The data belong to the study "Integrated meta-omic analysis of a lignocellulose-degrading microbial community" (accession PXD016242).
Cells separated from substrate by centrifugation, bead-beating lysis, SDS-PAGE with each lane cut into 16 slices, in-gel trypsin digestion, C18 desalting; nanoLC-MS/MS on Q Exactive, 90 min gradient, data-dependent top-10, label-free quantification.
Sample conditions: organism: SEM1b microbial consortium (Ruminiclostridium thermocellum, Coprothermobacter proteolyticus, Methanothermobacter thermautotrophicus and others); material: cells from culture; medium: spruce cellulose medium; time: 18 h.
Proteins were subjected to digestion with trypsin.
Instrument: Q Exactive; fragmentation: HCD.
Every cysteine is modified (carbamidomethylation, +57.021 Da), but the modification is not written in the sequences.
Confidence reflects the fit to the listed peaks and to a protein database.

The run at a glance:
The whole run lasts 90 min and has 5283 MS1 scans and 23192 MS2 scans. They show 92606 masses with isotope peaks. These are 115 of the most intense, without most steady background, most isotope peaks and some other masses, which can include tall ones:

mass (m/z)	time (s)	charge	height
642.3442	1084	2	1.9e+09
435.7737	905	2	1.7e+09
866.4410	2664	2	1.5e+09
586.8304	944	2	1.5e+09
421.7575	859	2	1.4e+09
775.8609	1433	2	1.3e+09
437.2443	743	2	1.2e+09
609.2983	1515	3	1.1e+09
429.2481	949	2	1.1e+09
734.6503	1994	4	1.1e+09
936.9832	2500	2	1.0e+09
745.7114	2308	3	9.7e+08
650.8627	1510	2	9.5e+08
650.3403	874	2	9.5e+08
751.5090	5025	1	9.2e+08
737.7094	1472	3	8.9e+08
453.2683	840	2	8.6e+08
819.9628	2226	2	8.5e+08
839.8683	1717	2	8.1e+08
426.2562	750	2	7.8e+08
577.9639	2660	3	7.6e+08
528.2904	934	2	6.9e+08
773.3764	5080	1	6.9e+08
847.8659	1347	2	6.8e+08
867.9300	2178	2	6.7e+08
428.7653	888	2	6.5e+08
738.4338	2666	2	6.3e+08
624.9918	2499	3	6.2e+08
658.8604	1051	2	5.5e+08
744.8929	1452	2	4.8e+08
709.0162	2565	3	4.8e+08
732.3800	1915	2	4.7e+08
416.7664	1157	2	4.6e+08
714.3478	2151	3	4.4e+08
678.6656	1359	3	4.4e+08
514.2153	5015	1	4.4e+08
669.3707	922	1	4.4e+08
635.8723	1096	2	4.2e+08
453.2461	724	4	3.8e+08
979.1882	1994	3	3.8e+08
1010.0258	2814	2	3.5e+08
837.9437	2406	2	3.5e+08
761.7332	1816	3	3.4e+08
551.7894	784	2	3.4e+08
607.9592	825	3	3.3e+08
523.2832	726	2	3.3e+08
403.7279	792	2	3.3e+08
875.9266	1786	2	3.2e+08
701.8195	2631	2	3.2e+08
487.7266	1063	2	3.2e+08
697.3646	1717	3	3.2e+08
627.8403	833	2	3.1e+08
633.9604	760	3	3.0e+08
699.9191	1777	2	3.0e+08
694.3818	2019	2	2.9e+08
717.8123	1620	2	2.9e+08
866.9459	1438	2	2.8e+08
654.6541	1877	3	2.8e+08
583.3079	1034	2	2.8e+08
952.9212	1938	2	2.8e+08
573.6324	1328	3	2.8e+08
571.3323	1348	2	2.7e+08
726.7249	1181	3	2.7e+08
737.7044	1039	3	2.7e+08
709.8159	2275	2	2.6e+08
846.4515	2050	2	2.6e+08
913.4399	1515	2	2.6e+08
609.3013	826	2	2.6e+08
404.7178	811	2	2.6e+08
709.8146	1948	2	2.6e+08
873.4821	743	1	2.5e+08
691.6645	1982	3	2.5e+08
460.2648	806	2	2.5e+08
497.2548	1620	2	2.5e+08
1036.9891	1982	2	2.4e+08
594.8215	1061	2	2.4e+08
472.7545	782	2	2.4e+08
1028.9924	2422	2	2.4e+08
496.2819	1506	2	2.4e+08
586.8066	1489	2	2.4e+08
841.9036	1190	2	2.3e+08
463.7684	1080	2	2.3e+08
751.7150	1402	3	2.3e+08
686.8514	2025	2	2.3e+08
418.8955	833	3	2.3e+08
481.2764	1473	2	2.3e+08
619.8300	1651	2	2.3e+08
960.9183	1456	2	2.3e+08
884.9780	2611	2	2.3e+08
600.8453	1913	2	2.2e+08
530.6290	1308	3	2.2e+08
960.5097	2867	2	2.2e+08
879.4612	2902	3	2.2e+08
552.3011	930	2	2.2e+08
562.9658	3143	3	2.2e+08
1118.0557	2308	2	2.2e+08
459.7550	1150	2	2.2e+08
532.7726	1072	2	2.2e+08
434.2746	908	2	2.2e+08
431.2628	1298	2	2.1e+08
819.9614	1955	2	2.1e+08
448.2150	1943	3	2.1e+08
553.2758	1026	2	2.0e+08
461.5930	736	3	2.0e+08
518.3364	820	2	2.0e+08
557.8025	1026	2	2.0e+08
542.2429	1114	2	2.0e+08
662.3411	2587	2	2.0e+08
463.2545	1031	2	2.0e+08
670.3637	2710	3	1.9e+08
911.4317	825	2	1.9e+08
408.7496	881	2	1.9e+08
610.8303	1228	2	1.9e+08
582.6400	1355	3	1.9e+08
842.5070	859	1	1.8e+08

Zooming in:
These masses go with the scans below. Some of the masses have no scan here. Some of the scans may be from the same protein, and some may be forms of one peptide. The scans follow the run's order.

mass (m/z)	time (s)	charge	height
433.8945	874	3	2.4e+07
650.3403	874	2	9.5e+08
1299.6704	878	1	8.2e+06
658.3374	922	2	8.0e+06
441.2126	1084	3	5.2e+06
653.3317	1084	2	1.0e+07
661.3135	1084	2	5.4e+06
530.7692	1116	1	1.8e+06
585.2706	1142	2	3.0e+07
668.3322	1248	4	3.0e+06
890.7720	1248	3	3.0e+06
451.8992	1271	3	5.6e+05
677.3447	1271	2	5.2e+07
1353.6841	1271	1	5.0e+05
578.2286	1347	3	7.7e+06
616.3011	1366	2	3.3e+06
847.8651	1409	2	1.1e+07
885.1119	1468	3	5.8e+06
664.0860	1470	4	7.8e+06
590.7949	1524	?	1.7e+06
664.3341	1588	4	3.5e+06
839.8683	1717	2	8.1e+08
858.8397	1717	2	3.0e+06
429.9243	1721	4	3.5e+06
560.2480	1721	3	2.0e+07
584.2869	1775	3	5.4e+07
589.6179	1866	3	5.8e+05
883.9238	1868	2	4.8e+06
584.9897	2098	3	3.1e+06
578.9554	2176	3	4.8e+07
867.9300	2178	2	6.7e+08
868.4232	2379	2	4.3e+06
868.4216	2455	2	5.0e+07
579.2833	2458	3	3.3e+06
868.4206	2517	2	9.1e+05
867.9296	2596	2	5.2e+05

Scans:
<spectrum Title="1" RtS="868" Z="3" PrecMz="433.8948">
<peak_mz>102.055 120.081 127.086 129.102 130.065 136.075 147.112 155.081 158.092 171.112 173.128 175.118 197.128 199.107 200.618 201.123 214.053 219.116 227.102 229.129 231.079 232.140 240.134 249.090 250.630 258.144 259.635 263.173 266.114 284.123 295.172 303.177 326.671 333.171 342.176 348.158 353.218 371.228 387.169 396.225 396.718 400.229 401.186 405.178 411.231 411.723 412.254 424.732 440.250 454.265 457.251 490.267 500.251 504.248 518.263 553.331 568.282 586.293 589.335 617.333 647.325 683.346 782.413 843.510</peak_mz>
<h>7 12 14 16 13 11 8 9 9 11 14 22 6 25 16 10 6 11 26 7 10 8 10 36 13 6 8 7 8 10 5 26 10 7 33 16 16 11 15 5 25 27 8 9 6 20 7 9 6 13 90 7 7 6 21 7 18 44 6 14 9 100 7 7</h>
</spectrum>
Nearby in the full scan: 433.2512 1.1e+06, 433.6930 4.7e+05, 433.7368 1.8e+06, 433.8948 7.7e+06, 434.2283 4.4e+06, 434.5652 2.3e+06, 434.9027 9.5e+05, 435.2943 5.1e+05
Hits:
1. IGVTM[Oxidation]VPEGPAGR - 99%
Identified fragments:
- 683.346: y7
- 457.251: y5
- 586.293: y6
- 249.090: internal TM[Oxidation]
- 342.176: y7^2
- 400.229: y4
- 227.102: internal PE
- 303.177: y3
- 199.107: internal PE-CO
- 175.118: y1
- 518.263: b5
- 568.282: y6-H2O
- 348.158: internal VTM[Oxidation]
- 353.218: b4-H2O
- 200.618: y4^2
- 173.128: internal VT-CO
- 127.086: internal GP-CO
- 617.333: b6
- 454.265: b5-CH4SO
- 171.112: b2
- 371.228: b4
- 231.079: internal TM[Oxidation]-H2O
- 240.134: internal GVT-H2O
- 201.123: internal VT
- 284.123: internal PEG
- 405.178: internal GVTM[Oxidation]
- 155.081: internal GP
- 158.092: y1-NH3
- 232.140: y2
- 266.114: internal PEG-H2O
- 500.251: b5-H2O
- 229.129: y5^2
- 782.413: y8
- 553.331: b6-CH4SO
- 102.055: E immonium
- 333.171: y7-H2O^2
- 490.267: a5
- 589.335: a6
- 258.144: internal GVT
- 197.128: internal VP

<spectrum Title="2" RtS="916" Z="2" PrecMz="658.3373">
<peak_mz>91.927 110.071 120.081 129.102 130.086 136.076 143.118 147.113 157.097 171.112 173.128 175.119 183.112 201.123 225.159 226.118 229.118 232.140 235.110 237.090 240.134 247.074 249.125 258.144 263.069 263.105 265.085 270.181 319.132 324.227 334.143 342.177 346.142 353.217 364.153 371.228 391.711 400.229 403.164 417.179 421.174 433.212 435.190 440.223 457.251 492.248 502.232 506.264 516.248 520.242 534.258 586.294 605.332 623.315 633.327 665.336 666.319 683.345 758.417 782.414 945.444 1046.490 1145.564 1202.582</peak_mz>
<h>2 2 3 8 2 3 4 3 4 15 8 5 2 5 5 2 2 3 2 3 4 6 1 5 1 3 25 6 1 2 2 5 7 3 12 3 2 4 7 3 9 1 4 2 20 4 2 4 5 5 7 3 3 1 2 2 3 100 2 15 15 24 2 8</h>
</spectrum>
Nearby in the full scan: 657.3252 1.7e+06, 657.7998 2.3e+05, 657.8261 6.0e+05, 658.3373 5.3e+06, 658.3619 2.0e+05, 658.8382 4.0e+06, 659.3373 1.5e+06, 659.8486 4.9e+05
Compared with scan 1, the neutral mass is about 16.00 Da heavier. The peaks in common include that scan's y1, y2, y4, y5, y6, y7, y7^2 and y8. Shifted by that mass: scan 1's b5 to 534.258, b6 to 633.327.
Hits:
1. IGVTM[Dioxidation]VPEGPAGR - 90%
Identified fragments:
- 683.345: y7
- 265.085: internal TM[Dioxidation]
- 1046.490: y10
- 457.251: y5
- 782.414: y8
- 171.112: b2
- 945.444: y9
- 364.153: internal VTM[Dioxidation]
- 421.174: internal GVTM[Dioxidation]
- 1202.582: y12
- 173.128: internal VT-CO
- 129.102: internal GV-CO
- 346.142: internal VTM[Dioxidation]-H2O
- 534.258: b5
- 270.181: b3
- 247.074: internal TM[Dioxidation]-H2O
- 516.248: b5-H2O
- 175.119: y1
- 201.123: internal VT
- 342.177: y7^2
- 258.144: internal GVT
- 506.264: a5
- 157.097: internal GV
- 240.134: internal GVT-H2O
- 400.229: y4
- 143.118: a2
- 586.294: y6
- 666.319: y7-NH3
- 605.332: a6
- 353.217: b4-H2O
- 371.228: b4
- 263.105: internal M[Dioxidation]V
- 232.140: y2
- 237.090: internal TM[Dioxidation]-CO
- 235.110: internal M[Dioxidation]V-CO
- 633.327: b6
- 665.336: y7-H2O
- 226.118: internal GPA
- 1145.564: y11
- 391.711: y8^2
- 183.112: internal VT-H2O
- 440.223: y5-NH3

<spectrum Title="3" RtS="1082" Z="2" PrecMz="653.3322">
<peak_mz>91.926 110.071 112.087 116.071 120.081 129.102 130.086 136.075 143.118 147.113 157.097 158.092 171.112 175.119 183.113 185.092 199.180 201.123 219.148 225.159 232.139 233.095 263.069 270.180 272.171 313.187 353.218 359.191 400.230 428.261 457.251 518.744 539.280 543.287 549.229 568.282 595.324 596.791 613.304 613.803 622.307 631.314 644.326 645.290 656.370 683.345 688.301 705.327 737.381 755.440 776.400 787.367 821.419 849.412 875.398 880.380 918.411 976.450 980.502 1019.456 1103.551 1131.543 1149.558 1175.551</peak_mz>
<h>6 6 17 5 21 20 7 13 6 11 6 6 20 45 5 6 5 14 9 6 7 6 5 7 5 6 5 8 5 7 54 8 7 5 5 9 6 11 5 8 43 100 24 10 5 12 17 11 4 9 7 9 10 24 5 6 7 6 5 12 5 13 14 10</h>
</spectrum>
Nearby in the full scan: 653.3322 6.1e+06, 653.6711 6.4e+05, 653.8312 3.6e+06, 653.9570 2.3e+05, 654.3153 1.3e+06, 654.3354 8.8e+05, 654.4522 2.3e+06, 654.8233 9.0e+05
Relative to scan 1, the neutral mass is about 5.99 Da heavier. The peaks in common include that scan's b2, y1, y2, y4 and y5.
Hits:
1. IGVTMVPEGPAGR with a sodium ion in place of a proton (+21.982 Da); the site is not settled - 90%
Identified fragments:
- 457.251: y5
- 175.119: y1
- 644.326: p-H2O^2
- 849.412: b8
- 171.112: b2
- 112.087: R-NH3 immonium
- 688.301: y7-NH3
- 1131.543: b12
- 1019.456: y10-NH3
- 596.791: y12^2
- 705.327: y7
- 821.419: a8
- 1175.551: y12-NH3
- 568.282: y11^2
- 787.367: y8-NH3
- 518.744: y10^2
- 232.139: y2
- 270.180: b3
- 918.411: y9-NH3
- 143.118: a2
- 158.092: y1-NH3
- 1103.551: a12
- 400.230: y4
- 353.218: b4-H2O

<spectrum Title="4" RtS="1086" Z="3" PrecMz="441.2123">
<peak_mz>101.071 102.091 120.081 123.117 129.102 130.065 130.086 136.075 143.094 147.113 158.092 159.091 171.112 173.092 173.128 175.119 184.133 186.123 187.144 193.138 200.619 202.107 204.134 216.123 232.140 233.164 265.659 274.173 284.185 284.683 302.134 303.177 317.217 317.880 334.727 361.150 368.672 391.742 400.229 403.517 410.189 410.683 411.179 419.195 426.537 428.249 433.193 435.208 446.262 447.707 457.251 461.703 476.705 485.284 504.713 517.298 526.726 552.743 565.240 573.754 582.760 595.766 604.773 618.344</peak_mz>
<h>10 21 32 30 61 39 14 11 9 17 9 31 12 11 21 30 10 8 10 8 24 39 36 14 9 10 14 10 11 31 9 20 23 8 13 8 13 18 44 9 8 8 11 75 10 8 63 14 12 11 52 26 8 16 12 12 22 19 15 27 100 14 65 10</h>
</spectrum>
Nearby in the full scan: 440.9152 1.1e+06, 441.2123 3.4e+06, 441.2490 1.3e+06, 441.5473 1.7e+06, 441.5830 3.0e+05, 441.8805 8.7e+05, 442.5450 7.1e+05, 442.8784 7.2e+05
Compared with scan 2, this peptide measures about 5.96 Da heavier. The peaks in common include scan 2's b2, y1, y2, y4 and y5.
Hits:
1. IGVTMVPEGPAGR and a calcium ion in place of two protons (+37.947 Da), position not fixed by the fragments - 90%
Identified fragments:
- 604.773: y12^2
- 457.251: y5
- 400.229: y4
- 175.119: y1
- 200.619: y4^2
- 526.726: y10^2
- 303.177: y3
- 435.208: p-H2O^3
- 595.766: y12-H2O^2
- 171.112: b2
- 403.517: y12^3
- 158.092: y1-NH3
- 232.140: y2
- 361.150: y7^2
- 410.683: y8^2

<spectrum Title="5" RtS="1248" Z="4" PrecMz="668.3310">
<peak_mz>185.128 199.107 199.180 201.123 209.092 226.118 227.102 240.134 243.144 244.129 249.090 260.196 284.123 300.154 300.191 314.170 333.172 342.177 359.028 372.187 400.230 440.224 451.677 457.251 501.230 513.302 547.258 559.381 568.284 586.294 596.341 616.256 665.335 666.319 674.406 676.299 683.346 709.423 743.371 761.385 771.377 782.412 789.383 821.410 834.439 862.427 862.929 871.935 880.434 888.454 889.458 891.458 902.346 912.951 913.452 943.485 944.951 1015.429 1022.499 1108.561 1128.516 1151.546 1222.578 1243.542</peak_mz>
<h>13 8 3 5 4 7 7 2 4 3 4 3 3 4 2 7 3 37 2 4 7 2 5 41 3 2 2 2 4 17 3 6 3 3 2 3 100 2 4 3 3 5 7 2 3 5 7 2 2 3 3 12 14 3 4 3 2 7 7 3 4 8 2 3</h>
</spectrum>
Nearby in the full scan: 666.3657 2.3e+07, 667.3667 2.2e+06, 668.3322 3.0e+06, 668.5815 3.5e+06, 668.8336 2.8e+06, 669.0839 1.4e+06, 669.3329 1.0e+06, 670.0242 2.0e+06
Relative to scan 1, the neutral mass is about 1370.63 Da heavier. Recurring here: scan 1's y4, y5, y6, y7, y7^2 and y8.
Hits:
1. NKEEN[Deamidated]GNDLIDKIGVTM[Oxidation]VPEGPAGR - 98%
Identified fragments:
- 683.346: y7
- 457.251: y5
- 342.177: y7^2
- 586.294: y6
- 902.346: b8
- 199.107: internal PE-CO
- 227.102: internal PE
- 226.118: b2-NH3
- 1015.429: b9
- 400.230: y4
- 862.929: b16-H2O^2 13C
- 616.256: b5
- 451.677: b8^2
- 782.412: y8
- 862.427: b16-H2O^2
- 201.123: internal VT
- 243.144: b2
- 372.187: b3
- 1128.516: b10
- 209.092: internal PE-H2O
- 568.284: y6-H2O
- 249.090: internal TM[Oxidation]
- 284.123: internal PEG
- 1243.542: b11
- 501.230: b4
- 333.172: y7-H2O^2
- 771.377: b14^2
- 244.129: internal DK
- 665.335: y7-H2O
- 666.319: y7-NH3
- 440.224: y5-NH3
- 944.951: b17^2

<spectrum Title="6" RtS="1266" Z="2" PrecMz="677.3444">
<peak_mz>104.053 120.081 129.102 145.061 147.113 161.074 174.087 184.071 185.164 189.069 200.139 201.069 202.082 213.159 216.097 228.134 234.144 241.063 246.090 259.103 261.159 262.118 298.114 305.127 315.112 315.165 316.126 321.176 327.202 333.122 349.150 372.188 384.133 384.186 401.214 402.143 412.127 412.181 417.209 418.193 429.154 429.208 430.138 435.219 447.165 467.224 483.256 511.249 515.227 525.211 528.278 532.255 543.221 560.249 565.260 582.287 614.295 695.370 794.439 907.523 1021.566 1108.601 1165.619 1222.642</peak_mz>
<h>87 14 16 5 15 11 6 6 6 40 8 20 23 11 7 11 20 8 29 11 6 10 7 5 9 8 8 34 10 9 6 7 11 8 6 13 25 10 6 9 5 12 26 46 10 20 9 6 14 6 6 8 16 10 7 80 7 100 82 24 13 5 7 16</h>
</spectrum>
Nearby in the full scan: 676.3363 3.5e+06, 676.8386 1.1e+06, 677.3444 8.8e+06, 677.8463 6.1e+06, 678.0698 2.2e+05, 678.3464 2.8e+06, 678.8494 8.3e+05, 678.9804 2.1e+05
Hits:
1. MGGSNLVIFNSSK - 99%
Identified fragments:
- 695.370: y6
- 104.053: M immonium
- 794.439: y7
- 582.287: y5
- 435.219: y4
- 189.069: b2
- 321.176: y3
- 246.090: b3
- 430.138: b5-NH3
- 907.523: y8
- 202.082: internal SN
- 234.144: y2
- 129.102: y1-H2O
- 543.221: b6-NH3
- 1222.642: y12
- 147.113: y1
- 120.081: F immonium
- 1021.566: y9
- 213.159: internal LV
- 228.134: internal NL
- 161.074: a2
- 259.103: internal GSN
- 560.249: b6
- 327.202: internal NLV
- 262.118: internal FN
- 447.165: b5
- 315.112: b4-H2O
- 333.122: b4
- 418.193: y4-NH3
- 315.165: internal SNL
- 532.255: a6
- 200.139: internal NL-CO
- 316.126: internal GGSN
- 1165.619: y11
- 565.260: y5-NH3
- 372.188: internal GSNL
- 185.164: internal LV-CO
- 174.087: internal SN-CO
- 349.150: internal FNS
- 184.071: internal SN-H2O
- 417.209: y4-H2O
- 261.159: internal IF
- 305.127: a4
- 1108.601: y10
- 429.154: b5-H2O
- 145.061: internal GS

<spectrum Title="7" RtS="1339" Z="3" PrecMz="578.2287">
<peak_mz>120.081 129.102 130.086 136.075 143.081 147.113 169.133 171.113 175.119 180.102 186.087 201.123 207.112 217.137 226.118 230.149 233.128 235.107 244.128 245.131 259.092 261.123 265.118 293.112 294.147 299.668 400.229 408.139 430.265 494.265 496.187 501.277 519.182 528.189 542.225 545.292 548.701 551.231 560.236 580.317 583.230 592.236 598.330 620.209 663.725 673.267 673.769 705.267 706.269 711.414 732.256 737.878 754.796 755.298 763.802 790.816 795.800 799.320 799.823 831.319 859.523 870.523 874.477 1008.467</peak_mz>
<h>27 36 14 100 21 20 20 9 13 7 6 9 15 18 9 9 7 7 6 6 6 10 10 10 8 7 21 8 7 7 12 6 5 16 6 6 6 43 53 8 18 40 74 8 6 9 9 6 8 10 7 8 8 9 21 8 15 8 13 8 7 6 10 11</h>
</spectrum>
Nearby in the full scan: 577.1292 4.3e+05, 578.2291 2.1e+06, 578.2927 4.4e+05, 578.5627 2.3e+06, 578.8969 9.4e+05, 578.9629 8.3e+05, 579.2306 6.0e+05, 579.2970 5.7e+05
Hits:
1. AAYEDPYFEDSLM[Oxidation]K plus a calcium ion in place of two protons (+37.947 Da), site not determined - 40%
2. something unlisted - 60%
Identified fragments:
- 136.075: Y immonium
- 560.236: y9-CH4SO^2
- 592.236: y9^2
- 129.102: y1-H2O
- 120.081: F immonium
- 763.802: y12-CH4SO^2
- 143.081: b2
- 147.113: y1
- 583.230: y9-H2O^2
- 795.800: y12^2
- 130.086: y1-NH3
- 799.823: y13-CH4SO^2 13C
- 230.149: y2-CH4SO
- 799.320: y13-CH4SO^2
- 408.139: internal YED
- 831.319: y13^2
- 294.147: y2
- 494.265: y4
- 430.265: y4-CH4SO
- 705.267: y11-H2O^2
- 545.292: y5-CH4SO

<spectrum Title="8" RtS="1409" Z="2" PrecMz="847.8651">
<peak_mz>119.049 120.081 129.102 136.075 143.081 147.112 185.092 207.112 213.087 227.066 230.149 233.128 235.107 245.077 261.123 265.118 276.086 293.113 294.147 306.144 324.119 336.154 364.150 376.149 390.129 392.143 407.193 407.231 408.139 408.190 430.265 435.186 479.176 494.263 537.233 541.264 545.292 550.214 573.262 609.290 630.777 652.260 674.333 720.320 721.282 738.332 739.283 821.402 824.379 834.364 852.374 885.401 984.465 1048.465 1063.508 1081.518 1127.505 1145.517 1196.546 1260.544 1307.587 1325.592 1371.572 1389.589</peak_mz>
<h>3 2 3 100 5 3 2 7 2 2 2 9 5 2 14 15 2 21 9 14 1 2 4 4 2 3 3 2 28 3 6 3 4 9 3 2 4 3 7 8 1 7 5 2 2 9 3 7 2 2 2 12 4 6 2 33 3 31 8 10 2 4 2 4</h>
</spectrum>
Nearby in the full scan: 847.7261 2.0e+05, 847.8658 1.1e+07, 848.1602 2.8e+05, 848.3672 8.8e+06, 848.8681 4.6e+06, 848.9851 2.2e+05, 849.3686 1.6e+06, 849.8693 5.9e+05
Hits:
1. AAYEDPYFEDSLM[Oxidation]K - 99%
Identified fragments:
- 136.075: Y immonium
- 1081.518: y9-CH4SO
- 1145.517: y9
- 408.139: internal YED
- 293.113: internal YE
- 265.118: internal YE-CO
- 306.144: b3
- 261.123: internal PY
- 885.401: y7
- 1260.544: y10
- 294.147: y2
- 738.332: y6
- 233.128: internal PY-CO
- 494.263: y4
- 1196.546: y10-CH4SO
- 609.290: y5
- 652.260: internal PYFED
- 821.402: y7-CH4SO
- 573.262: y9^2
- 207.112: internal AY-CO
- 1048.465: y8
- 430.265: y4-CH4SO
- 143.081: b2
- 235.107: internal AY
- 674.333: y6-CH4SO
- 984.465: y8-CH4SO
- 1389.589: y11
- 1325.592: y11-CH4SO
- 364.150: internal AYE
- 479.176: internal AYED
- 545.292: y5-CH4SO
- 376.149: internal DPY
- 537.233: internal PYFE
- 550.214: b5
- 435.186: b4
- 408.190: internal PYF
- 392.143: internal FED
- 407.193: a4
- 147.112: y1
- 129.102: y1-H2O
- 1127.505: y9-H2O
- 230.149: y2-CH4SO
- 245.077: internal ED
- 407.231: y3
- 541.264: y9-CH4SO^2
- 120.081: F immonium
- 720.320: y6-H2O
- 1371.572: y11-H2O
- 390.129: internal YED-H2O
- 213.087: internal DP
- 227.066: internal ED-H2O
- 185.092: internal DP-CO
- 630.777: y10^2

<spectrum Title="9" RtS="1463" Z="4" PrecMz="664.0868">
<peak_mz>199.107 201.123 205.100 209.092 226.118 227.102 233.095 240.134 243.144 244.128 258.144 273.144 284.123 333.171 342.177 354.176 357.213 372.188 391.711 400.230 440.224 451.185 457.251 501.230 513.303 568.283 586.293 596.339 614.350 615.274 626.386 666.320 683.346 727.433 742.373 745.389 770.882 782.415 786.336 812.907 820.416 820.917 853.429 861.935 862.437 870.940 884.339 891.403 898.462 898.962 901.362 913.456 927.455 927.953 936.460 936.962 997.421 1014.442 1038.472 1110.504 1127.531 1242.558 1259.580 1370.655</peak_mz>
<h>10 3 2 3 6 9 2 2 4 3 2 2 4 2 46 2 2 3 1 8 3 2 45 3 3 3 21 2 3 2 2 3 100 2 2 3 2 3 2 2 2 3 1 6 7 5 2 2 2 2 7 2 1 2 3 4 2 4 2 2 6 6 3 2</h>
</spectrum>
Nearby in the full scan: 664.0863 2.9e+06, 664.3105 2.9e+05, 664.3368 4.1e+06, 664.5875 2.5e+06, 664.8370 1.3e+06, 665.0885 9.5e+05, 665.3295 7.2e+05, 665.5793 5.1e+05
Against scan 5, this peptide measures about 16.98 Da lighter. Recurring here: that scan's b3, b4, y4, y5, y6, y7, y7^2 and y8. Moved by the same mass, divided by the ion's charge: that scan's b17^2 to 936.460.
Hits:
1. NKEENGNDLIDKIGVTMVPEGPAGR - 99%
Identified fragments:
- 683.346: y7
- 342.177: y7^2
- 457.251: y5
- 586.293: y6
- 199.107: internal PE-CO
- 227.102: internal PE
- 400.230: y4
- 862.437: b16-H2O^2 13C
- 901.362: b8
- 1127.531: b10
- 226.118: b2-NH3
- 861.935: b16-H2O^2
- 1242.558: b11
- 870.940: b16^2
- 243.144: b2
- 1014.442: b9
- 936.962: b17^2 13C
- 284.123: internal PEG
- 372.188: b3
- 782.415: y8
- 666.320: y7-NH3
- 936.460: b17^2
- 568.283: y6-H2O
- 501.230: b4
- 820.917: b15^2 13C
- 209.092: internal PE-H2O
- 201.123: internal VT
- 244.128: internal DK
- 440.224: y5-NH3
- 258.144: internal KE
- 240.134: internal KE-H2O
- 820.416: b15^2
- 333.171: y7-H2O^2
- 770.882: b14^2
- 997.421: b9-NH3
- 233.095: internal TM
- 451.185: b8^2
- 927.953: b17-NH3^2
- 1110.504: b10-NH3
- 913.456: y9
- 884.339: b8-NH3
- 1370.655: b12
- 357.213: internal IDK
- 205.100: internal TM-CO
- 786.336: b7
- 615.274: b5
- 742.373: b13^2
- 354.176: b3-H2O
- 927.455: b17-H2O^2
- 391.711: y8^2

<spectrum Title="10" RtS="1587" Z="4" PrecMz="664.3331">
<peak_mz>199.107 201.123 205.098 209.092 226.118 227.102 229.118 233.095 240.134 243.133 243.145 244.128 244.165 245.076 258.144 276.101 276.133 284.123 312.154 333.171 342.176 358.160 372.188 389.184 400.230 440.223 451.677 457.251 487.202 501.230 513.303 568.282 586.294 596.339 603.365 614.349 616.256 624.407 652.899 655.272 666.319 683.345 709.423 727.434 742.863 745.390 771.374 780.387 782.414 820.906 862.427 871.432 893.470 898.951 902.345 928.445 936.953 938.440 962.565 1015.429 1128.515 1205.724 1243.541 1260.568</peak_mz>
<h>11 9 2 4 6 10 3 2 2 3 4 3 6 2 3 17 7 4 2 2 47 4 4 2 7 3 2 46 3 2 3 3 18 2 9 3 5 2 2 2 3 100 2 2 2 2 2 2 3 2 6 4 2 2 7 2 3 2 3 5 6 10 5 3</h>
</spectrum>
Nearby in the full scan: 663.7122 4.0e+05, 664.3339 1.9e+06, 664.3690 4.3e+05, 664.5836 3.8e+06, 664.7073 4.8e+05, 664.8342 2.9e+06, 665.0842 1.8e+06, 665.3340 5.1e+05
Relative to scan 9, the neutral mass is about 0.99 Da heavier. Recurring here: that scan's b3, b4, y4, y5, y6, y7, y7^2 and y8. Moved by the same mass, divided by the ion's charge: scan 9's b5 to 616.256, b8 to 902.345, b8^2 to 451.677, b9 to 1015.429, b10 to 1128.515.
Hits:
1. NKEEN[Deamidated]GNDLIDKIGVTMVPEGPAGR - 95%
Identified fragments:
- 683.345: y7
- 342.176: y7^2
- 457.251: y5
- 586.294: y6
- 199.107: internal PE-CO
- 227.102: internal PE
- 201.123: internal VT
- 902.345: b8
- 400.230: y4
- 226.118: b2-NH3
- 1128.515: b10
- 862.427: b16-H2O^2
- 616.256: b5
- 1243.541: b11
- 1015.429: b9
- 871.432: b16^2
- 243.145: b2
- 284.123: internal PEG
- 209.092: internal PE-H2O
- 372.188: b3
- 936.953: b17^2
- 568.282: y6-H2O
- 229.118: internal DL
- 782.414: y8
- 244.128: internal DK
- 666.319: y7-NH3
- 258.144: internal KE
- 440.223: y5-NH3
- 333.171: y7-H2O^2
- 771.374: b14^2
- 501.230: b4
- 928.445: b17-NH3^2
- 389.184: internal GVTM
- 820.906: b15^2
- 240.134: internal KE-H2O
- 655.272: b6-H2O
- 205.098: internal TM-CO
- 233.095: internal TM
- 245.076: internal EN[Deamidated]
- 742.863: b13^2
- 451.677: b8^2

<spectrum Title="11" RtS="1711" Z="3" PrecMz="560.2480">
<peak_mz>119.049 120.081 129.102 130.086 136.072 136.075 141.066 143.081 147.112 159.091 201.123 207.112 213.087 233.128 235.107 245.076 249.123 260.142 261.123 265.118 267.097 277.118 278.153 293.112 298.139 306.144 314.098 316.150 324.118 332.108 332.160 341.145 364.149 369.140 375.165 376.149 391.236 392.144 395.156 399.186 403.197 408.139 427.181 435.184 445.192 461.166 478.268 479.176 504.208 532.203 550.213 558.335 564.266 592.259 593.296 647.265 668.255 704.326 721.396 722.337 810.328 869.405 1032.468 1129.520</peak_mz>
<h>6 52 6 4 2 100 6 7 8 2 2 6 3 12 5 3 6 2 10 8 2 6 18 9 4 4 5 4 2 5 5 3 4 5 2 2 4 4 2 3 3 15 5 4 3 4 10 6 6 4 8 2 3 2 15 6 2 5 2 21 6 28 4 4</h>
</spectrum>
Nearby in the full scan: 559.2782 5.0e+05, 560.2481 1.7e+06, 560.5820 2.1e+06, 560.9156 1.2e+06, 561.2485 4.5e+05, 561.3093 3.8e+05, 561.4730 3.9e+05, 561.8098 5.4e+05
Relative to scan 8, this peptide measures about 15.99 Da lighter. The peaks in common include scan 8's b2, b3, b4, b5 and y1. Moved by the same mass: scan 8's y2 to 278.153, y3 to 391.236, y4 to 478.268, y5 to 593.296, y6 to 722.337.
Hits:
1. AAYEDPYFEDSLMK - 99%
Identified fragments:
- 136.075: Y immonium
- 120.081: F immonium
- 869.405: y7
- 722.337: y6
- 278.153: y2
- 408.139: internal YED
- 593.296: y5
- 478.268: y4
- 261.123: y2-NH3
- 293.112: internal YE
- 265.118: internal YE-CO
- 550.213: b5
- 147.112: y1
- 143.081: b2
- 277.118: internal FE
- 810.328: b7
- 647.265: b6
- 129.102: y1-H2O
- 207.112: internal AY-CO
- 249.123: internal FE-CO
- 479.176: internal AYED
- 332.108: internal EDS
- 314.098: internal EDS-H2O
- 235.107: internal AY
- 704.326: y6-H2O
- 306.144: b3
- 298.139: internal DSL-H2O
- 1129.520: y9
- 130.086: y1-NH3
- 532.203: b5-H2O
- 316.150: internal DSL
- 392.144: internal FED
- 1032.468: y8
- 391.236: y3
- 364.149: internal AYE
- 435.184: b4
- 445.192: internal EDSL
- 213.087: internal DP
- 245.076: internal ED
- 376.149: internal DPY
- 201.123: internal SL
- 260.142: y2-H2O

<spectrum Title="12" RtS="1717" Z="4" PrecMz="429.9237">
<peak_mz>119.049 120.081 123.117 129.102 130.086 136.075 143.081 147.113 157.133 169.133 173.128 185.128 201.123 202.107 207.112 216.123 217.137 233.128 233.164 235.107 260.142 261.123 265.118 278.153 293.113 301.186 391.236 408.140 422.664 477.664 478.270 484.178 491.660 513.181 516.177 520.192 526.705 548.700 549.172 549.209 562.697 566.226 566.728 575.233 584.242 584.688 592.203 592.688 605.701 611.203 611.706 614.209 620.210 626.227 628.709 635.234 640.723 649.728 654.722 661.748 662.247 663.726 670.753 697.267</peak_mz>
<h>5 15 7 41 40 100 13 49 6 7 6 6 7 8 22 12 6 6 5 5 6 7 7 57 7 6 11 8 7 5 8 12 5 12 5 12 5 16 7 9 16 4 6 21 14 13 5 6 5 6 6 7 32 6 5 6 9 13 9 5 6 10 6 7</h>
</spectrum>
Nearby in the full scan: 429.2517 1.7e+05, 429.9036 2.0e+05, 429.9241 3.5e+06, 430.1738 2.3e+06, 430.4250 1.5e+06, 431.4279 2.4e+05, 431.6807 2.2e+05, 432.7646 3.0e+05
Hits:
1. AAYEDPYFEDSLMK, carrying a calcium ion in place of two protons (+37.947 Da) at an undetermined site - 40%
2. something unlisted - 60%
Identified fragments:
- 136.075: Y immonium
- 278.153: y2
- 147.113: y1
- 129.102: y1-H2O
- 130.086: y1-NH3
- 207.112: internal AY-CO
- 575.233: y9-H2O^2
- 120.081: F immonium
- 584.242: y9^2
- 143.081: b2
- 391.236: y3
- 478.270: y4
- 408.140: internal YED
- 261.123: y2-NH3
- 697.267: y11-H2O^2
- 265.118: internal YE-CO
- 293.113: internal YE
- 201.123: internal SL
- 260.142: y2-H2O
- 173.128: internal SL-CO
- 235.107: internal AY
- 526.705: y8-H2O^2

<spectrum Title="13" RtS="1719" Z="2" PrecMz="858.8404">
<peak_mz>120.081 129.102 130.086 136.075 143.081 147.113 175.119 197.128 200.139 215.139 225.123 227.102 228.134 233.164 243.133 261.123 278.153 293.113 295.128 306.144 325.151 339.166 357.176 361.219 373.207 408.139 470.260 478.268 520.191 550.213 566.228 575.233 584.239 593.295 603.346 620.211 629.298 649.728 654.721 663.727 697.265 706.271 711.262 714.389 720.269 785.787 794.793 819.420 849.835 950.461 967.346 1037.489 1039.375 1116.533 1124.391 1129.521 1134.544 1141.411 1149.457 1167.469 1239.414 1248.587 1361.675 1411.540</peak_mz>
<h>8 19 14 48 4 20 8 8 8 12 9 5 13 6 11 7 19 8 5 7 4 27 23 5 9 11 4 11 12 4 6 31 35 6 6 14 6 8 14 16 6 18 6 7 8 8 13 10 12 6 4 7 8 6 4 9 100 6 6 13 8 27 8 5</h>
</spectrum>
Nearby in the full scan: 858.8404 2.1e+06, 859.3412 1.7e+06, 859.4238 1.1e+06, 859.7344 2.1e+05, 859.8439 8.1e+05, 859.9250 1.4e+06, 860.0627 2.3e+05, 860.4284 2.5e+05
Hits: unassigned

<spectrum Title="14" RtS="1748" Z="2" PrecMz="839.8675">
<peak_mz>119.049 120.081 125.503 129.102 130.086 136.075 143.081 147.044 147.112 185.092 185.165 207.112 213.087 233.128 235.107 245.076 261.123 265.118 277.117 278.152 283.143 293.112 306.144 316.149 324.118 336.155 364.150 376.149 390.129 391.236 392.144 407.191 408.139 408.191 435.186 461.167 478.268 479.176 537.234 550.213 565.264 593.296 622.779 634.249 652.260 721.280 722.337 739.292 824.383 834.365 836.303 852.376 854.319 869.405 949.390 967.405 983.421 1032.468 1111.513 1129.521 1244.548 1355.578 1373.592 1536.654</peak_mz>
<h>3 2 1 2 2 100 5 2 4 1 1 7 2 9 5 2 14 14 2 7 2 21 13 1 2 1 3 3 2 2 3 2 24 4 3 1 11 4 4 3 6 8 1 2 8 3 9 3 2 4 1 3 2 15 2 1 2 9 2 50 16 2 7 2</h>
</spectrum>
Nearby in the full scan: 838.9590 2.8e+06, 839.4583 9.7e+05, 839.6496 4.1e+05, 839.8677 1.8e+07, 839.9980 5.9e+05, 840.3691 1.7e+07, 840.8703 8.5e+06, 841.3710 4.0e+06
The same neutral mass as scan 11, at another charge. Recurring here: scan 11's y2, y3, y4, y5, y6, y7, y8 and y9.
Hits:
1. AAYEDPYFEDSLMK - 99%
Identified fragments:
- 136.075: Y immonium
- 1129.521: y9
- 408.139: internal YED
- 293.112: internal YE
- 1244.548: y10
- 869.405: y7
- 265.118: internal YE-CO
- 261.123: y2-NH3
- 306.144: b3
- 478.268: y4
- 722.337: y6
- 1032.468: y8
- 652.260: internal PYFED
- 593.296: y5
- 207.112: internal AY-CO
- 1373.592: y11
- 278.152: y2
- 565.264: y9^2
- 235.107: internal AY
- 143.081: b2
- 147.112: y1
- 479.176: internal AYED
- 537.234: internal PYFE
- 408.191: internal PYF
- 852.376: y7-NH3
- 435.186: b4
- 392.144: internal FED
- 739.292: internal PYFEDS
- 376.149: internal DPY
- 364.150: internal AYE
- 550.213: b5
- 1355.578: y11-H2O
- 130.086: y1-NH3
- 129.102: y1-H2O
- 245.076: internal ED
- 1111.513: y9-H2O
- 1536.654: y12
- 391.236: y3
- 407.191: a4
- 120.081: F immonium
- 390.129: internal YED-H2O
- 213.087: internal DP
- 277.117: internal FE
- 185.092: internal DP-CO
- 622.779: y10^2
- 316.149: internal DSL

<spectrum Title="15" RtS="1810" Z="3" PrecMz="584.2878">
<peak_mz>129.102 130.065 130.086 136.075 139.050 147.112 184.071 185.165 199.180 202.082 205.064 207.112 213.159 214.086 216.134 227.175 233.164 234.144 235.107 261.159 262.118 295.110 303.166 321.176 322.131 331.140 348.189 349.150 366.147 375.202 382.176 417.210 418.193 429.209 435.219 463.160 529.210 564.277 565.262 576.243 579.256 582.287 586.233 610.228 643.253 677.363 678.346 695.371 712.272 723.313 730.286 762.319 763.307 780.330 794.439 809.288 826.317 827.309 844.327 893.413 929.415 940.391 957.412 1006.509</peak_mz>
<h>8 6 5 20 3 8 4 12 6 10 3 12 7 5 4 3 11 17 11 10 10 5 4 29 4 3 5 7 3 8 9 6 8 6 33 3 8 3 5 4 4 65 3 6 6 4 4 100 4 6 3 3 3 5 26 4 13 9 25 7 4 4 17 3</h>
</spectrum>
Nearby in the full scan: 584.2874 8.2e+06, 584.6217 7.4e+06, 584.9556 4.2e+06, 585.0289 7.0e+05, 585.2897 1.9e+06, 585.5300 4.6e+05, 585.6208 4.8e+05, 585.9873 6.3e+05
Relative to scan 6, the neutral mass is about 397.17 Da heavier. The peaks in common include scan 6's y1, y2, y3, y4, y5, y6 and y7. Moved by the same mass: scan 6's b2 to 586.233 (b5 here), b3 to 643.253 (b6 here), b4 to 730.286 (b7 here), b5 to 844.327 (b8 here), b6 to 957.412 (b9 here).
Hits:
1. YAFM[Oxidation]GGSNLVIFNSSK - 99%
Identified fragments:
- 695.371: y6
- 582.287: y5
- 435.219: y4
- 321.176: y3
- 794.439: y7
- 844.327: b8
- 136.075: Y immonium
- 957.412: b9
- 234.144: y2
- 826.317: b8-H2O
- 207.112: a2
- 185.165: internal LV-CO
- 235.107: b2
- 233.164: internal IF-CO
- 202.082: internal SN
- 262.118: internal FN
- 261.159: internal IF
- 382.176: b3
- 827.309: b8-NH3
- 129.102: y1-H2O
- 529.210: b4
- 418.193: y4-NH3
- 147.112: y1
- 375.202: internal IFN
- 893.413: b9-CH4SO
- 349.150: internal FNS
- 213.159: internal LV
- 417.210: y4-H2O
- 643.253: b6
- 295.110: internal FM[Oxidation]
- 780.330: b8-CH4SO
- 130.086: y1-NH3
- 565.262: y5-NH3
- 348.189: y6^2
- 184.071: internal SN-H2O
- 677.363: y6-H2O
- 303.166: y3-H2O
- 216.134: y2-H2O
- 678.346: y6-NH3
- 929.415: a9
- 940.391: b9-NH3
- 579.256: b6-CH4SO
- 712.272: b7-H2O
- 205.064: internal M[Oxidation]G
- 586.233: b5
- 564.277: y5-H2O
- 366.147: internal AFM[Oxidation]
- 331.140: internal FNS-H2O
- 730.286: b7

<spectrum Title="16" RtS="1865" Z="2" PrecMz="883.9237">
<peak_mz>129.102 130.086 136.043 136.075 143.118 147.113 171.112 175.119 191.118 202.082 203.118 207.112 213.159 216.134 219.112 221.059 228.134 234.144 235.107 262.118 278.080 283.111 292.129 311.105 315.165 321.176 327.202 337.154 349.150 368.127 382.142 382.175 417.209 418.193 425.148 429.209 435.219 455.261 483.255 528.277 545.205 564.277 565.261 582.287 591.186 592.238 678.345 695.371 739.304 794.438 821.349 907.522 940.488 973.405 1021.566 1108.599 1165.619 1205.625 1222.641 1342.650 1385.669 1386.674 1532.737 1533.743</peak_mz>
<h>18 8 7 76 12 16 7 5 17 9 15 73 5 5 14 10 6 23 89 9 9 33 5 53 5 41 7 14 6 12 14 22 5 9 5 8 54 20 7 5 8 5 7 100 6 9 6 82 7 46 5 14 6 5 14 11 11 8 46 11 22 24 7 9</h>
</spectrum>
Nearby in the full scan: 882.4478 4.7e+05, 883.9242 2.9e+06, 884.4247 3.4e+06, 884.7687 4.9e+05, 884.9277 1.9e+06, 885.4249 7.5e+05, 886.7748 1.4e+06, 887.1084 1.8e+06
Compared with scan 15, the neutral mass is about 15.99 Da heavier. Recurring here: that scan's b3, y1, y2, y3, y4, y5, y6 and y7. Shifted by that mass: scan 15's b4 to 545.205, b9 to 973.405.
Hits:
1. YAFM[Dioxidation]GGSNLVIFNSSK - 90%
Identified fragments:
- 582.287: y5
- 235.107: b2
- 695.371: y6
- 136.075: Y immonium
- 207.112: a2
- 435.219: y4
- 311.105: internal FM[Dioxidation]
- 1222.641: y12
- 794.438: y7
- 321.176: y3
- 283.111: internal FM[Dioxidation]-CO
- 1386.674: y13 13C
- 234.144: y2
- 1385.669: y13
- 382.175: b3
- 129.102: y1-H2O
- 191.118: internal AF-CO
- 147.113: y1
- 382.142: internal AFM[Dioxidation]
- 907.522: y8
- 1021.566: y9
- 219.112: internal AF
- 368.127: internal FM[Dioxidation]G
- 1165.619: y11
- 1108.599: y10
- 221.059: internal M[Dioxidation]G
- 278.080: internal M[Dioxidation]GG
- 418.193: y4-NH3
- 202.082: internal SN
- 262.118: internal FN
- 1533.743: y14 13C
- 545.205: b4
- 130.086: y1-NH3
- 327.202: internal NLV
- 565.261: y5-NH3
- 1532.737: y14
- 349.150: internal FNS
- 678.345: y6-NH3
- 228.134: internal NL
- 425.148: internal FM[Dioxidation]GG
- 973.405: b9
- 315.165: internal SNL
- 564.277: y5-H2O
- 417.209: y4-H2O
- 213.159: internal LV
- 216.134: y2-H2O

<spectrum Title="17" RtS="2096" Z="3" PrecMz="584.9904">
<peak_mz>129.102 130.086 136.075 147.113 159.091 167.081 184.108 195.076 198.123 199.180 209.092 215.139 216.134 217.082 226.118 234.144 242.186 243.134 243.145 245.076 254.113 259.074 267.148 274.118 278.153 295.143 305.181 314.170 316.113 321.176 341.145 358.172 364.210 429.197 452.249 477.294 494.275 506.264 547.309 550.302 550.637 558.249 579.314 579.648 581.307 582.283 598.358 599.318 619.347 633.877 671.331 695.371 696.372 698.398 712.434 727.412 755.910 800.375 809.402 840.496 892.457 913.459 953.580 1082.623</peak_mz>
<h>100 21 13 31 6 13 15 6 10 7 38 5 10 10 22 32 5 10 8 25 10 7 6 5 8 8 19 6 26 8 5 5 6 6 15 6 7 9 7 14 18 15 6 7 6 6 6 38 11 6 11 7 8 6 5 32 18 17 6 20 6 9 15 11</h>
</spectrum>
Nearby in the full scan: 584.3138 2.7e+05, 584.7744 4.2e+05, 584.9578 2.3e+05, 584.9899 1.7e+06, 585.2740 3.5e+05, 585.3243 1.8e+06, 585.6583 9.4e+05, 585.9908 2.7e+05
Hits: none found

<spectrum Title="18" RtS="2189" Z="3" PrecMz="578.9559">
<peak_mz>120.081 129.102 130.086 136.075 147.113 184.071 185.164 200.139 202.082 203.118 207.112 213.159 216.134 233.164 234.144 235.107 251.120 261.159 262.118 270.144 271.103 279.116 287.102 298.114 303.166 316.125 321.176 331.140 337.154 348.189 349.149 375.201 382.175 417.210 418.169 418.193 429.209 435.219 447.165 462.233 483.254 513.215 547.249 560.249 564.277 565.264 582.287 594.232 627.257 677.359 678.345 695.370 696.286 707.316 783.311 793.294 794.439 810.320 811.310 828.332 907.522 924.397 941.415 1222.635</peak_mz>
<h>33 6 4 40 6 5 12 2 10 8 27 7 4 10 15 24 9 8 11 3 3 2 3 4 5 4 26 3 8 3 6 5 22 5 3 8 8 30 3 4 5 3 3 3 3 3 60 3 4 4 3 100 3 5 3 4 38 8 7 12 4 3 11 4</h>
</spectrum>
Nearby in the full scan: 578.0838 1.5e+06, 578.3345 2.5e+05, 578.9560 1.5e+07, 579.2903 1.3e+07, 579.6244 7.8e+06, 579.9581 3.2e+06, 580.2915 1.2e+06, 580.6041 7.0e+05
Against scan 15, the neutral mass is about 16.00 Da lighter. The peaks in common include scan 15's y1, y2, y3, y4, y5, y6, y6^2 and y7. Shifted by that mass: that scan's b4 to 513.215, b6 to 627.257, b8 to 828.332, b9 to 941.415.
Hits:
1. YAFMGGSNLVIFNSSK - 99%
Identified fragments:
- 695.370: y6
- 582.287: y5
- 136.075: Y immonium
- 794.439: y7
- 120.081: F immonium
- 435.219: y4
- 207.112: a2
- 321.176: y3
- 235.107: b2
- 382.175: b3
- 234.144: y2
- 828.332: b8
- 185.164: internal LV-CO
- 941.415: b9
- 262.118: internal FN
- 202.082: internal SN
- 233.164: internal IF-CO
- 251.120: internal FM-CO
- 810.320: b8-H2O
- 261.159: internal IF
- 418.193: y4-NH3
- 213.159: internal LV
- 811.310: b8-NH3
- 129.102: y1-H2O
- 147.113: y1
- 349.149: internal FNS
- 303.166: y3-H2O
- 417.210: y4-H2O
- 184.071: internal SN-H2O
- 375.201: internal IFN
- 316.125: internal GGSN
- 907.522: y8
- 216.134: y2-H2O
- 130.086: y1-NH3
- 627.257: b6
- 677.359: y6-H2O
- 1222.635: y12
- 462.233: internal IFNS
- 696.286: b7-H2O
- 924.397: b9-NH3
- 331.140: internal FNS-H2O
- 348.189: y6^2
- 513.215: b4
- 565.264: y5-NH3
- 678.345: y6-NH3
- 564.277: y5-H2O
- 279.116: internal FM

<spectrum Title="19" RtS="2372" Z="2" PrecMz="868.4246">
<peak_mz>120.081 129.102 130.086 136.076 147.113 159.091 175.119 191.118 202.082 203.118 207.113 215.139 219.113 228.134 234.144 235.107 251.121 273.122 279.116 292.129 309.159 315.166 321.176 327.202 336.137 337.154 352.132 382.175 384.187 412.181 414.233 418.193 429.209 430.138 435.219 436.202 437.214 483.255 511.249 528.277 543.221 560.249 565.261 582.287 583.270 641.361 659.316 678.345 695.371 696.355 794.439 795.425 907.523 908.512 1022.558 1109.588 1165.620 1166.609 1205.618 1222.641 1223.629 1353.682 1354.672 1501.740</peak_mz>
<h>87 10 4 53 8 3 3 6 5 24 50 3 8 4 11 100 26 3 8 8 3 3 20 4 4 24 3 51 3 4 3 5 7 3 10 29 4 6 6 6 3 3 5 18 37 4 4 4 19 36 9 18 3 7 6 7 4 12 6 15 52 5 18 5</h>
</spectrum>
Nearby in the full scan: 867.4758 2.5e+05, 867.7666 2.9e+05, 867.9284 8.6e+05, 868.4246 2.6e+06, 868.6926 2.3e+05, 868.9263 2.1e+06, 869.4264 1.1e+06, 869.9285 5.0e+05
Against scan 18, the neutral mass is about 0.99 Da heavier. Recurring here: that scan's b2, b3, y1, y2 and y3. Shifted by that mass: that scan's y4 to 436.202, y5 to 583.270, y6 to 696.355, y7 to 795.425, y8 to 908.512.
Hits:
1. YAFMGGSNLVIFN[Deamidated]SSK - 85%
2. YAFMGGSN[Deamidated]LVIFNSSK - 10%
Identified fragments, assuming the first:
- 235.107: b2
- 120.081: F immonium
- 136.076: Y immonium
- 1223.629: y12
- 382.175: b3
- 207.113: a2
- 583.270: y5
- 696.355: y6
- 436.202: y4
- 251.121: internal FM-CO
- 321.176: y3
- 1354.672: y13
- 795.425: y7
- 1166.609: y11
- 234.144: y2
- 129.102: y1-H2O
- 147.113: y1
- 279.116: internal FM
- 219.113: internal AF
- 908.512: y8
- 1109.588: y10
- 1205.618: y12-H2O
- 1022.558: y9
- 191.118: internal AF-CO
- 202.082: internal SN
- 1501.740: y14
- 565.261: y5-H2O
- 418.193: y4-H2O
- 327.202: internal NLV
- 678.345: y6-H2O
- 228.134: internal NL
- 336.137: internal FMG
- 130.086: y1-NH3
- 315.166: internal SNL
- 414.233: internal SNLV

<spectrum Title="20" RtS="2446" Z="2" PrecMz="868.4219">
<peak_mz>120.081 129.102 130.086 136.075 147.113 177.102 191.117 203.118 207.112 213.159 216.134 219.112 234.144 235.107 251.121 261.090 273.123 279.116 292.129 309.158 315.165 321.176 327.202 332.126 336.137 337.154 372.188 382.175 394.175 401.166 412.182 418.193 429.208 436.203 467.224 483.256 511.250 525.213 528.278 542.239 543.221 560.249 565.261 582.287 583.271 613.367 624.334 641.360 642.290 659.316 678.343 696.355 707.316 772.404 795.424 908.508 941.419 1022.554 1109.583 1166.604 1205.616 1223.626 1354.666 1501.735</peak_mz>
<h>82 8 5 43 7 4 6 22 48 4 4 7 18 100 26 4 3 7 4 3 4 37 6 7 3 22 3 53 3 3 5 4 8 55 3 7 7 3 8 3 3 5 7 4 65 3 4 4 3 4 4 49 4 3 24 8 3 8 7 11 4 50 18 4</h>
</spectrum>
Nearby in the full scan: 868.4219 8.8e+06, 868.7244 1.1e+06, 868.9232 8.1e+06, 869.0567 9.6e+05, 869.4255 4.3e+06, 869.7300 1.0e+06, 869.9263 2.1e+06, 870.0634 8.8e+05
Same precursor as scan 19. Shared peaks include scan 19's y7, y8, y9, y10, y11, y12, y13 and y14.
Hits:
1. YAFMGGSNLVIFN[Deamidated]SSK - 99%
Identified fragments:
- 235.107: b2
- 120.081: F immonium
- 583.271: y5
- 436.203: y4
- 382.175: b3
- 1223.626: y12
- 696.355: y6
- 207.112: a2
- 136.075: Y immonium
- 321.176: y3
- 251.121: internal FM-CO
- 795.424: y7
- 1354.666: y13
- 234.144: y2
- 1166.604: y11
- 908.508: y8
- 1022.554: y9
- 129.102: y1-H2O
- 219.112: internal AF
- 279.116: internal FM
- 147.113: y1
- 565.261: y5-H2O
- 1109.583: y10
- 191.117: internal AF-CO
- 327.202: internal NLV
- 130.086: y1-NH3
- 1501.735: y14
- 1205.616: y12-H2O
- 418.193: y4-H2O
- 216.134: y2-H2O
- 678.343: y6-H2O
- 315.165: internal SNL
- 213.159: internal LV
- 941.419: b9
- 372.188: internal GSNL
- 336.137: internal FMG

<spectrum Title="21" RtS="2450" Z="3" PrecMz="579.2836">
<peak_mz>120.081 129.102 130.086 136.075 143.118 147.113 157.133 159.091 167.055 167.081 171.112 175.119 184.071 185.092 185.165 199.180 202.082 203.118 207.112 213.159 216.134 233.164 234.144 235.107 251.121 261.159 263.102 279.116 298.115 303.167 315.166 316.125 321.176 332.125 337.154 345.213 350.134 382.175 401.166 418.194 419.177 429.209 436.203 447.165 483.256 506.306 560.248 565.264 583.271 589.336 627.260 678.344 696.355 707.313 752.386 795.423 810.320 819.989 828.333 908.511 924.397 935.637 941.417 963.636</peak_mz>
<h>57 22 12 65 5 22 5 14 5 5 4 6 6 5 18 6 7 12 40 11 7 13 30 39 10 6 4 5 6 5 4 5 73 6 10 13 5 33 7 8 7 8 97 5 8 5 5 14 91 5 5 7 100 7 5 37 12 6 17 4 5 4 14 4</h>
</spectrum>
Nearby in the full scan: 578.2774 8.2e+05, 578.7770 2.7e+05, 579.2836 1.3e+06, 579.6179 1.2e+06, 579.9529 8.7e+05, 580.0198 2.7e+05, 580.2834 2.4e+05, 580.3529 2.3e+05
The same neutral mass as scan 20, at another charge and at about the same time. The peaks in common include that scan's y1, y2, y3, y4, y5, y6, y7 and y8.
Hits:
1. YAFMGGSNLVIFN[Deamidated]SSK - 99%
Identified fragments:
- 696.355: y6
- 436.203: y4
- 583.271: y5
- 321.176: y3
- 136.075: Y immonium
- 120.081: F immonium
- 207.112: a2
- 235.107: b2
- 795.423: y7
- 382.175: b3
- 234.144: y2
- 129.102: y1-H2O
- 147.113: y1
- 185.165: internal LV-CO
- 828.333: b8
- 565.264: y5-H2O
- 941.417: b9
- 233.164: internal IF-CO
- 130.086: y1-NH3
- 810.320: b8-H2O
- 213.159: internal LV
- 251.121: internal FM-CO
- 418.194: y4-H2O
- 216.134: y2-H2O
- 678.344: y6-H2O
- 202.082: internal SN
- 419.177: y4-NH3
- 184.071: internal SN-H2O
- 261.159: internal IF
- 332.125: internal FN[Deamidated]S-H2O
- 924.397: b9-NH3
- 303.167: y3-H2O
- 627.260: b6
- 350.134: internal FN[Deamidated]S
- 279.116: internal FM
- 316.125: internal GGSN
- 908.511: y8
- 263.102: internal FN[Deamidated]
- 315.166: internal SNL

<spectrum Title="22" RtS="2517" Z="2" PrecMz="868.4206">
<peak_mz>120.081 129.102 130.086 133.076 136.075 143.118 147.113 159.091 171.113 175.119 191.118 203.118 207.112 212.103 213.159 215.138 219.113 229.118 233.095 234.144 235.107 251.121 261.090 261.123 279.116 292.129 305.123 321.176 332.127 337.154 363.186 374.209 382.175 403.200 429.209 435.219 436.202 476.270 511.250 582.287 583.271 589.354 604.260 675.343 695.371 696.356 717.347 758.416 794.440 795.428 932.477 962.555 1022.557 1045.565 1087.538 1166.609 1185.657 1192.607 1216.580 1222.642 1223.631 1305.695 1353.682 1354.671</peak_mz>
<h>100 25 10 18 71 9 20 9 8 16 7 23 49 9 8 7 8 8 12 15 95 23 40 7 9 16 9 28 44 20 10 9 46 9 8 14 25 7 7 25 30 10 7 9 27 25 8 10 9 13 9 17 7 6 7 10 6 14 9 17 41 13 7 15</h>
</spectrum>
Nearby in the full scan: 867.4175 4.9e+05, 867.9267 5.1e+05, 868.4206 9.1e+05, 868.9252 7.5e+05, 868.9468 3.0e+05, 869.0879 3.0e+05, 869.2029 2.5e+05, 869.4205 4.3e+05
Hits:
1. YAFMGGSN[Deamidated]LVIFNSSK - 50%
2. YAFMGGSNLVIFN[Deamidated]SSK - 45%
Identified fragments, assuming the first:
- 120.081: F immonium
- 235.107: b2
- 136.075: Y immonium
- 207.112: a2
- 382.175: b3
- 1223.631: y12
- 321.176: y3
- 695.371: y6
- 129.102: y1-H2O
- 582.287: y5
- 251.121: internal FM-CO
- 147.113: y1
- 1354.671: y13
- 234.144: y2
- 435.219: y4
- 130.086: y1-NH3
- 1166.609: y11
- 794.440: y7
- 279.116: internal FM
- 219.113: internal AF
- 213.159: internal LV
- 229.118: internal N[Deamidated]L
- 1022.557: y9
- 191.118: internal AF-CO

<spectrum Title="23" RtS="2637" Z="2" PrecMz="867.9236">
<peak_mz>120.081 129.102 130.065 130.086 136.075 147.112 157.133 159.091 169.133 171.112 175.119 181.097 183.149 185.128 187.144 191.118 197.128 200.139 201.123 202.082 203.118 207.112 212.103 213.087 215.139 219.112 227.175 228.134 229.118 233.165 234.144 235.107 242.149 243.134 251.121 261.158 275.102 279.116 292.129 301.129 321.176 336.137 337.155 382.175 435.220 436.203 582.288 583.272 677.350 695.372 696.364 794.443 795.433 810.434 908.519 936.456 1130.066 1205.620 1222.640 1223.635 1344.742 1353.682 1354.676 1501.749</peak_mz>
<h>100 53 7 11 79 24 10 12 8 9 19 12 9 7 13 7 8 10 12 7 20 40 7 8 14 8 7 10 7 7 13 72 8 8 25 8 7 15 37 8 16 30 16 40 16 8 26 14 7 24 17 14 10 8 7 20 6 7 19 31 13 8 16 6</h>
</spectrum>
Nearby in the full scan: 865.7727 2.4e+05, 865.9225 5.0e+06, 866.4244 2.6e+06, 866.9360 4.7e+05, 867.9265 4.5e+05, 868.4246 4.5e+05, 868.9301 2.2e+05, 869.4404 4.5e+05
The same neutral mass as scan 18, at another charge, but 7 min later. The peaks in common include that scan's y1, y2, y3, y4, y5, y6, y7 and y12.
Hits:
1. YAFMGGSNLVIFNSSK - 90%
Identified fragments:
- 120.081: F immonium
- 136.075: Y immonium
- 235.107: b2
- 129.102: y1-H2O
- 382.175: b3
- 207.112: a2
- 336.137: internal FMG
- 582.288: y5
- 251.121: internal FM-CO
- 695.372: y6
- 147.112: y1
- 1222.640: y12
- 321.176: y3
- 435.220: y4
- 279.116: internal FM
- 794.443: y7
- 234.144: y2
- 130.086: y1-NH3
- 200.139: internal NL-CO
- 228.134: internal NL
- 219.112: internal AF
- 261.158: internal IF
- 1353.682: y13
- 1205.620: y12-NH3
- 202.082: internal SN
- 233.165: internal IF-CO
- 191.118: internal AF-CO
- 677.350: y13^2

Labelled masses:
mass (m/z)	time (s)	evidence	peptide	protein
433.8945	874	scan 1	IGVTM[Oxidation]VPEGPAGR	Extracellular solute-binding protein family 1 (A3DE73)
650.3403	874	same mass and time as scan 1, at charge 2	IGVTM[Oxidation]VPEGPAGR	Extracellular solute-binding protein family 1 (A3DE73)
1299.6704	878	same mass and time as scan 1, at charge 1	IGVTM[Oxidation]VPEGPAGR	Extracellular solute-binding protein family 1 (A3DE73)
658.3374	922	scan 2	IGVTM[Dioxidation]VPEGPAGR	Extracellular solute-binding protein family 1 (A3DE73)
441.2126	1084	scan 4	IGVTMVPEGPAGR and a calcium ion in place of two protons (+37.947 Da), position not fixed by the fragments	Extracellular solute-binding protein family 1 (A3DE73)
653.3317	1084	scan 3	IGVTMVPEGPAGR plus a sodium ion in place of a proton (+21.982 Da), site not determined	Extracellular solute-binding protein family 1 (A3DE73)
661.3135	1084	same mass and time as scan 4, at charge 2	IGVTMVPEGPAGR with a calcium ion in place of two protons (+37.947 Da) (unlocalised)	Extracellular solute-binding protein family 1 (A3DE73)
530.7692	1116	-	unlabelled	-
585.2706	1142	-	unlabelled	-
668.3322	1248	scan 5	NKEEN[Deamidated]GNDLIDKIGVTM[Oxidation]VPEGPAGR	Extracellular solute-binding protein family 1 (A3DE73)
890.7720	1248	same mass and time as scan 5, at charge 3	NKEEN[Deamidated]GNDLIDKIGVTM[Oxidation]VPEGPAGR	Extracellular solute-binding protein family 1 (A3DE73)
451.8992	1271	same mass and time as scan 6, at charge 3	MGGSNLVIFNSSK	Extracellular solute-binding protein family 1 (A3DE73)
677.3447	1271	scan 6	MGGSNLVIFNSSK	Extracellular solute-binding protein family 1 (A3DE73)
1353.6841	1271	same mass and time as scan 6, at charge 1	MGGSNLVIFNSSK	Extracellular solute-binding protein family 1 (A3DE73)
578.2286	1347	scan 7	AAYEDPYFEDSLM[Oxidation]K plus a calcium ion in place of two protons (+37.947 Da), site not determined (only a guess)	Extracellular solute-binding protein family 1 (A3DE73), if the peptide is right
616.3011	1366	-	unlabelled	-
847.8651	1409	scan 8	AAYEDPYFEDSLM[Oxidation]K	Extracellular solute-binding protein family 1 (A3DE73)
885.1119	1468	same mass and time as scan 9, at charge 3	NKEENGNDLIDKIGVTMVPEGPAGR	Extracellular solute-binding protein family 1 (A3DE73)
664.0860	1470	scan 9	NKEENGNDLIDKIGVTMVPEGPAGR	Extracellular solute-binding protein family 1 (A3DE73)
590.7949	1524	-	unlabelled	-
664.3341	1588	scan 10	NKEEN[Deamidated]GNDLIDKIGVTMVPEGPAGR	Extracellular solute-binding protein family 1 (A3DE73)
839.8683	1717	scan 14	AAYEDPYFEDSLMK	Extracellular solute-binding protein family 1 (A3DE73)
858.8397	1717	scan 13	unlabelled	-
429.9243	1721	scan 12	AAYEDPYFEDSLMK, carrying a calcium ion in place of two protons (+37.947 Da) at an undetermined site (only a guess)	Extracellular solute-binding protein family 1 (A3DE73), if the peptide is right
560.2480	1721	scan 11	AAYEDPYFEDSLMK	Extracellular solute-binding protein family 1 (A3DE73)
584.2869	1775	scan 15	YAFM[Oxidation]GGSNLVIFNSSK	Extracellular solute-binding protein family 1 (A3DE73)
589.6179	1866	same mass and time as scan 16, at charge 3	YAFM[Dioxidation]GGSNLVIFNSSK	Extracellular solute-binding protein family 1 (A3DE73)
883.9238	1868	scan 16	YAFM[Dioxidation]GGSNLVIFNSSK	Extracellular solute-binding protein family 1 (A3DE73)
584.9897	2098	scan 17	unlabelled	-
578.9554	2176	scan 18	YAFMGGSNLVIFNSSK	Extracellular solute-binding protein family 1 (A3DE73)
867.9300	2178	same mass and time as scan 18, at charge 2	YAFMGGSNLVIFNSSK	Extracellular solute-binding protein family 1 (A3DE73)
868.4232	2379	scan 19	YAFMGGSNLVIFN[Deamidated]SSK (site uncertain)	Extracellular solute-binding protein family 1 (A3DE73)
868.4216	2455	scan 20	YAFMGGSNLVIFN[Deamidated]SSK	Extracellular solute-binding protein family 1 (A3DE73)
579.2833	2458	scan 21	YAFMGGSNLVIFN[Deamidated]SSK	Extracellular solute-binding protein family 1 (A3DE73)
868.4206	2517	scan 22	YAFMGGSN[Deamidated]LVIFNSSK (site uncertain)	Extracellular solute-binding protein family 1 (A3DE73)
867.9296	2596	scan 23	YAFMGGSNLVIFNSSK	Extracellular solute-binding protein family 1 (A3DE73)

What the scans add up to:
- Scans 1, 2, 3, 4, 5, 6, 8, 9, 10, 11, 14, 15, 16, 18, 19, 20, 21, 22 and 23: 5 peptides of Extracellular solute-binding protein family 1 (Cthe_1020, A3DE73, Acetivibrio thermocellus). These scans cover residues 304-344 and 377-390 of its 459 residues. Scans 7 and 12 may belong here too.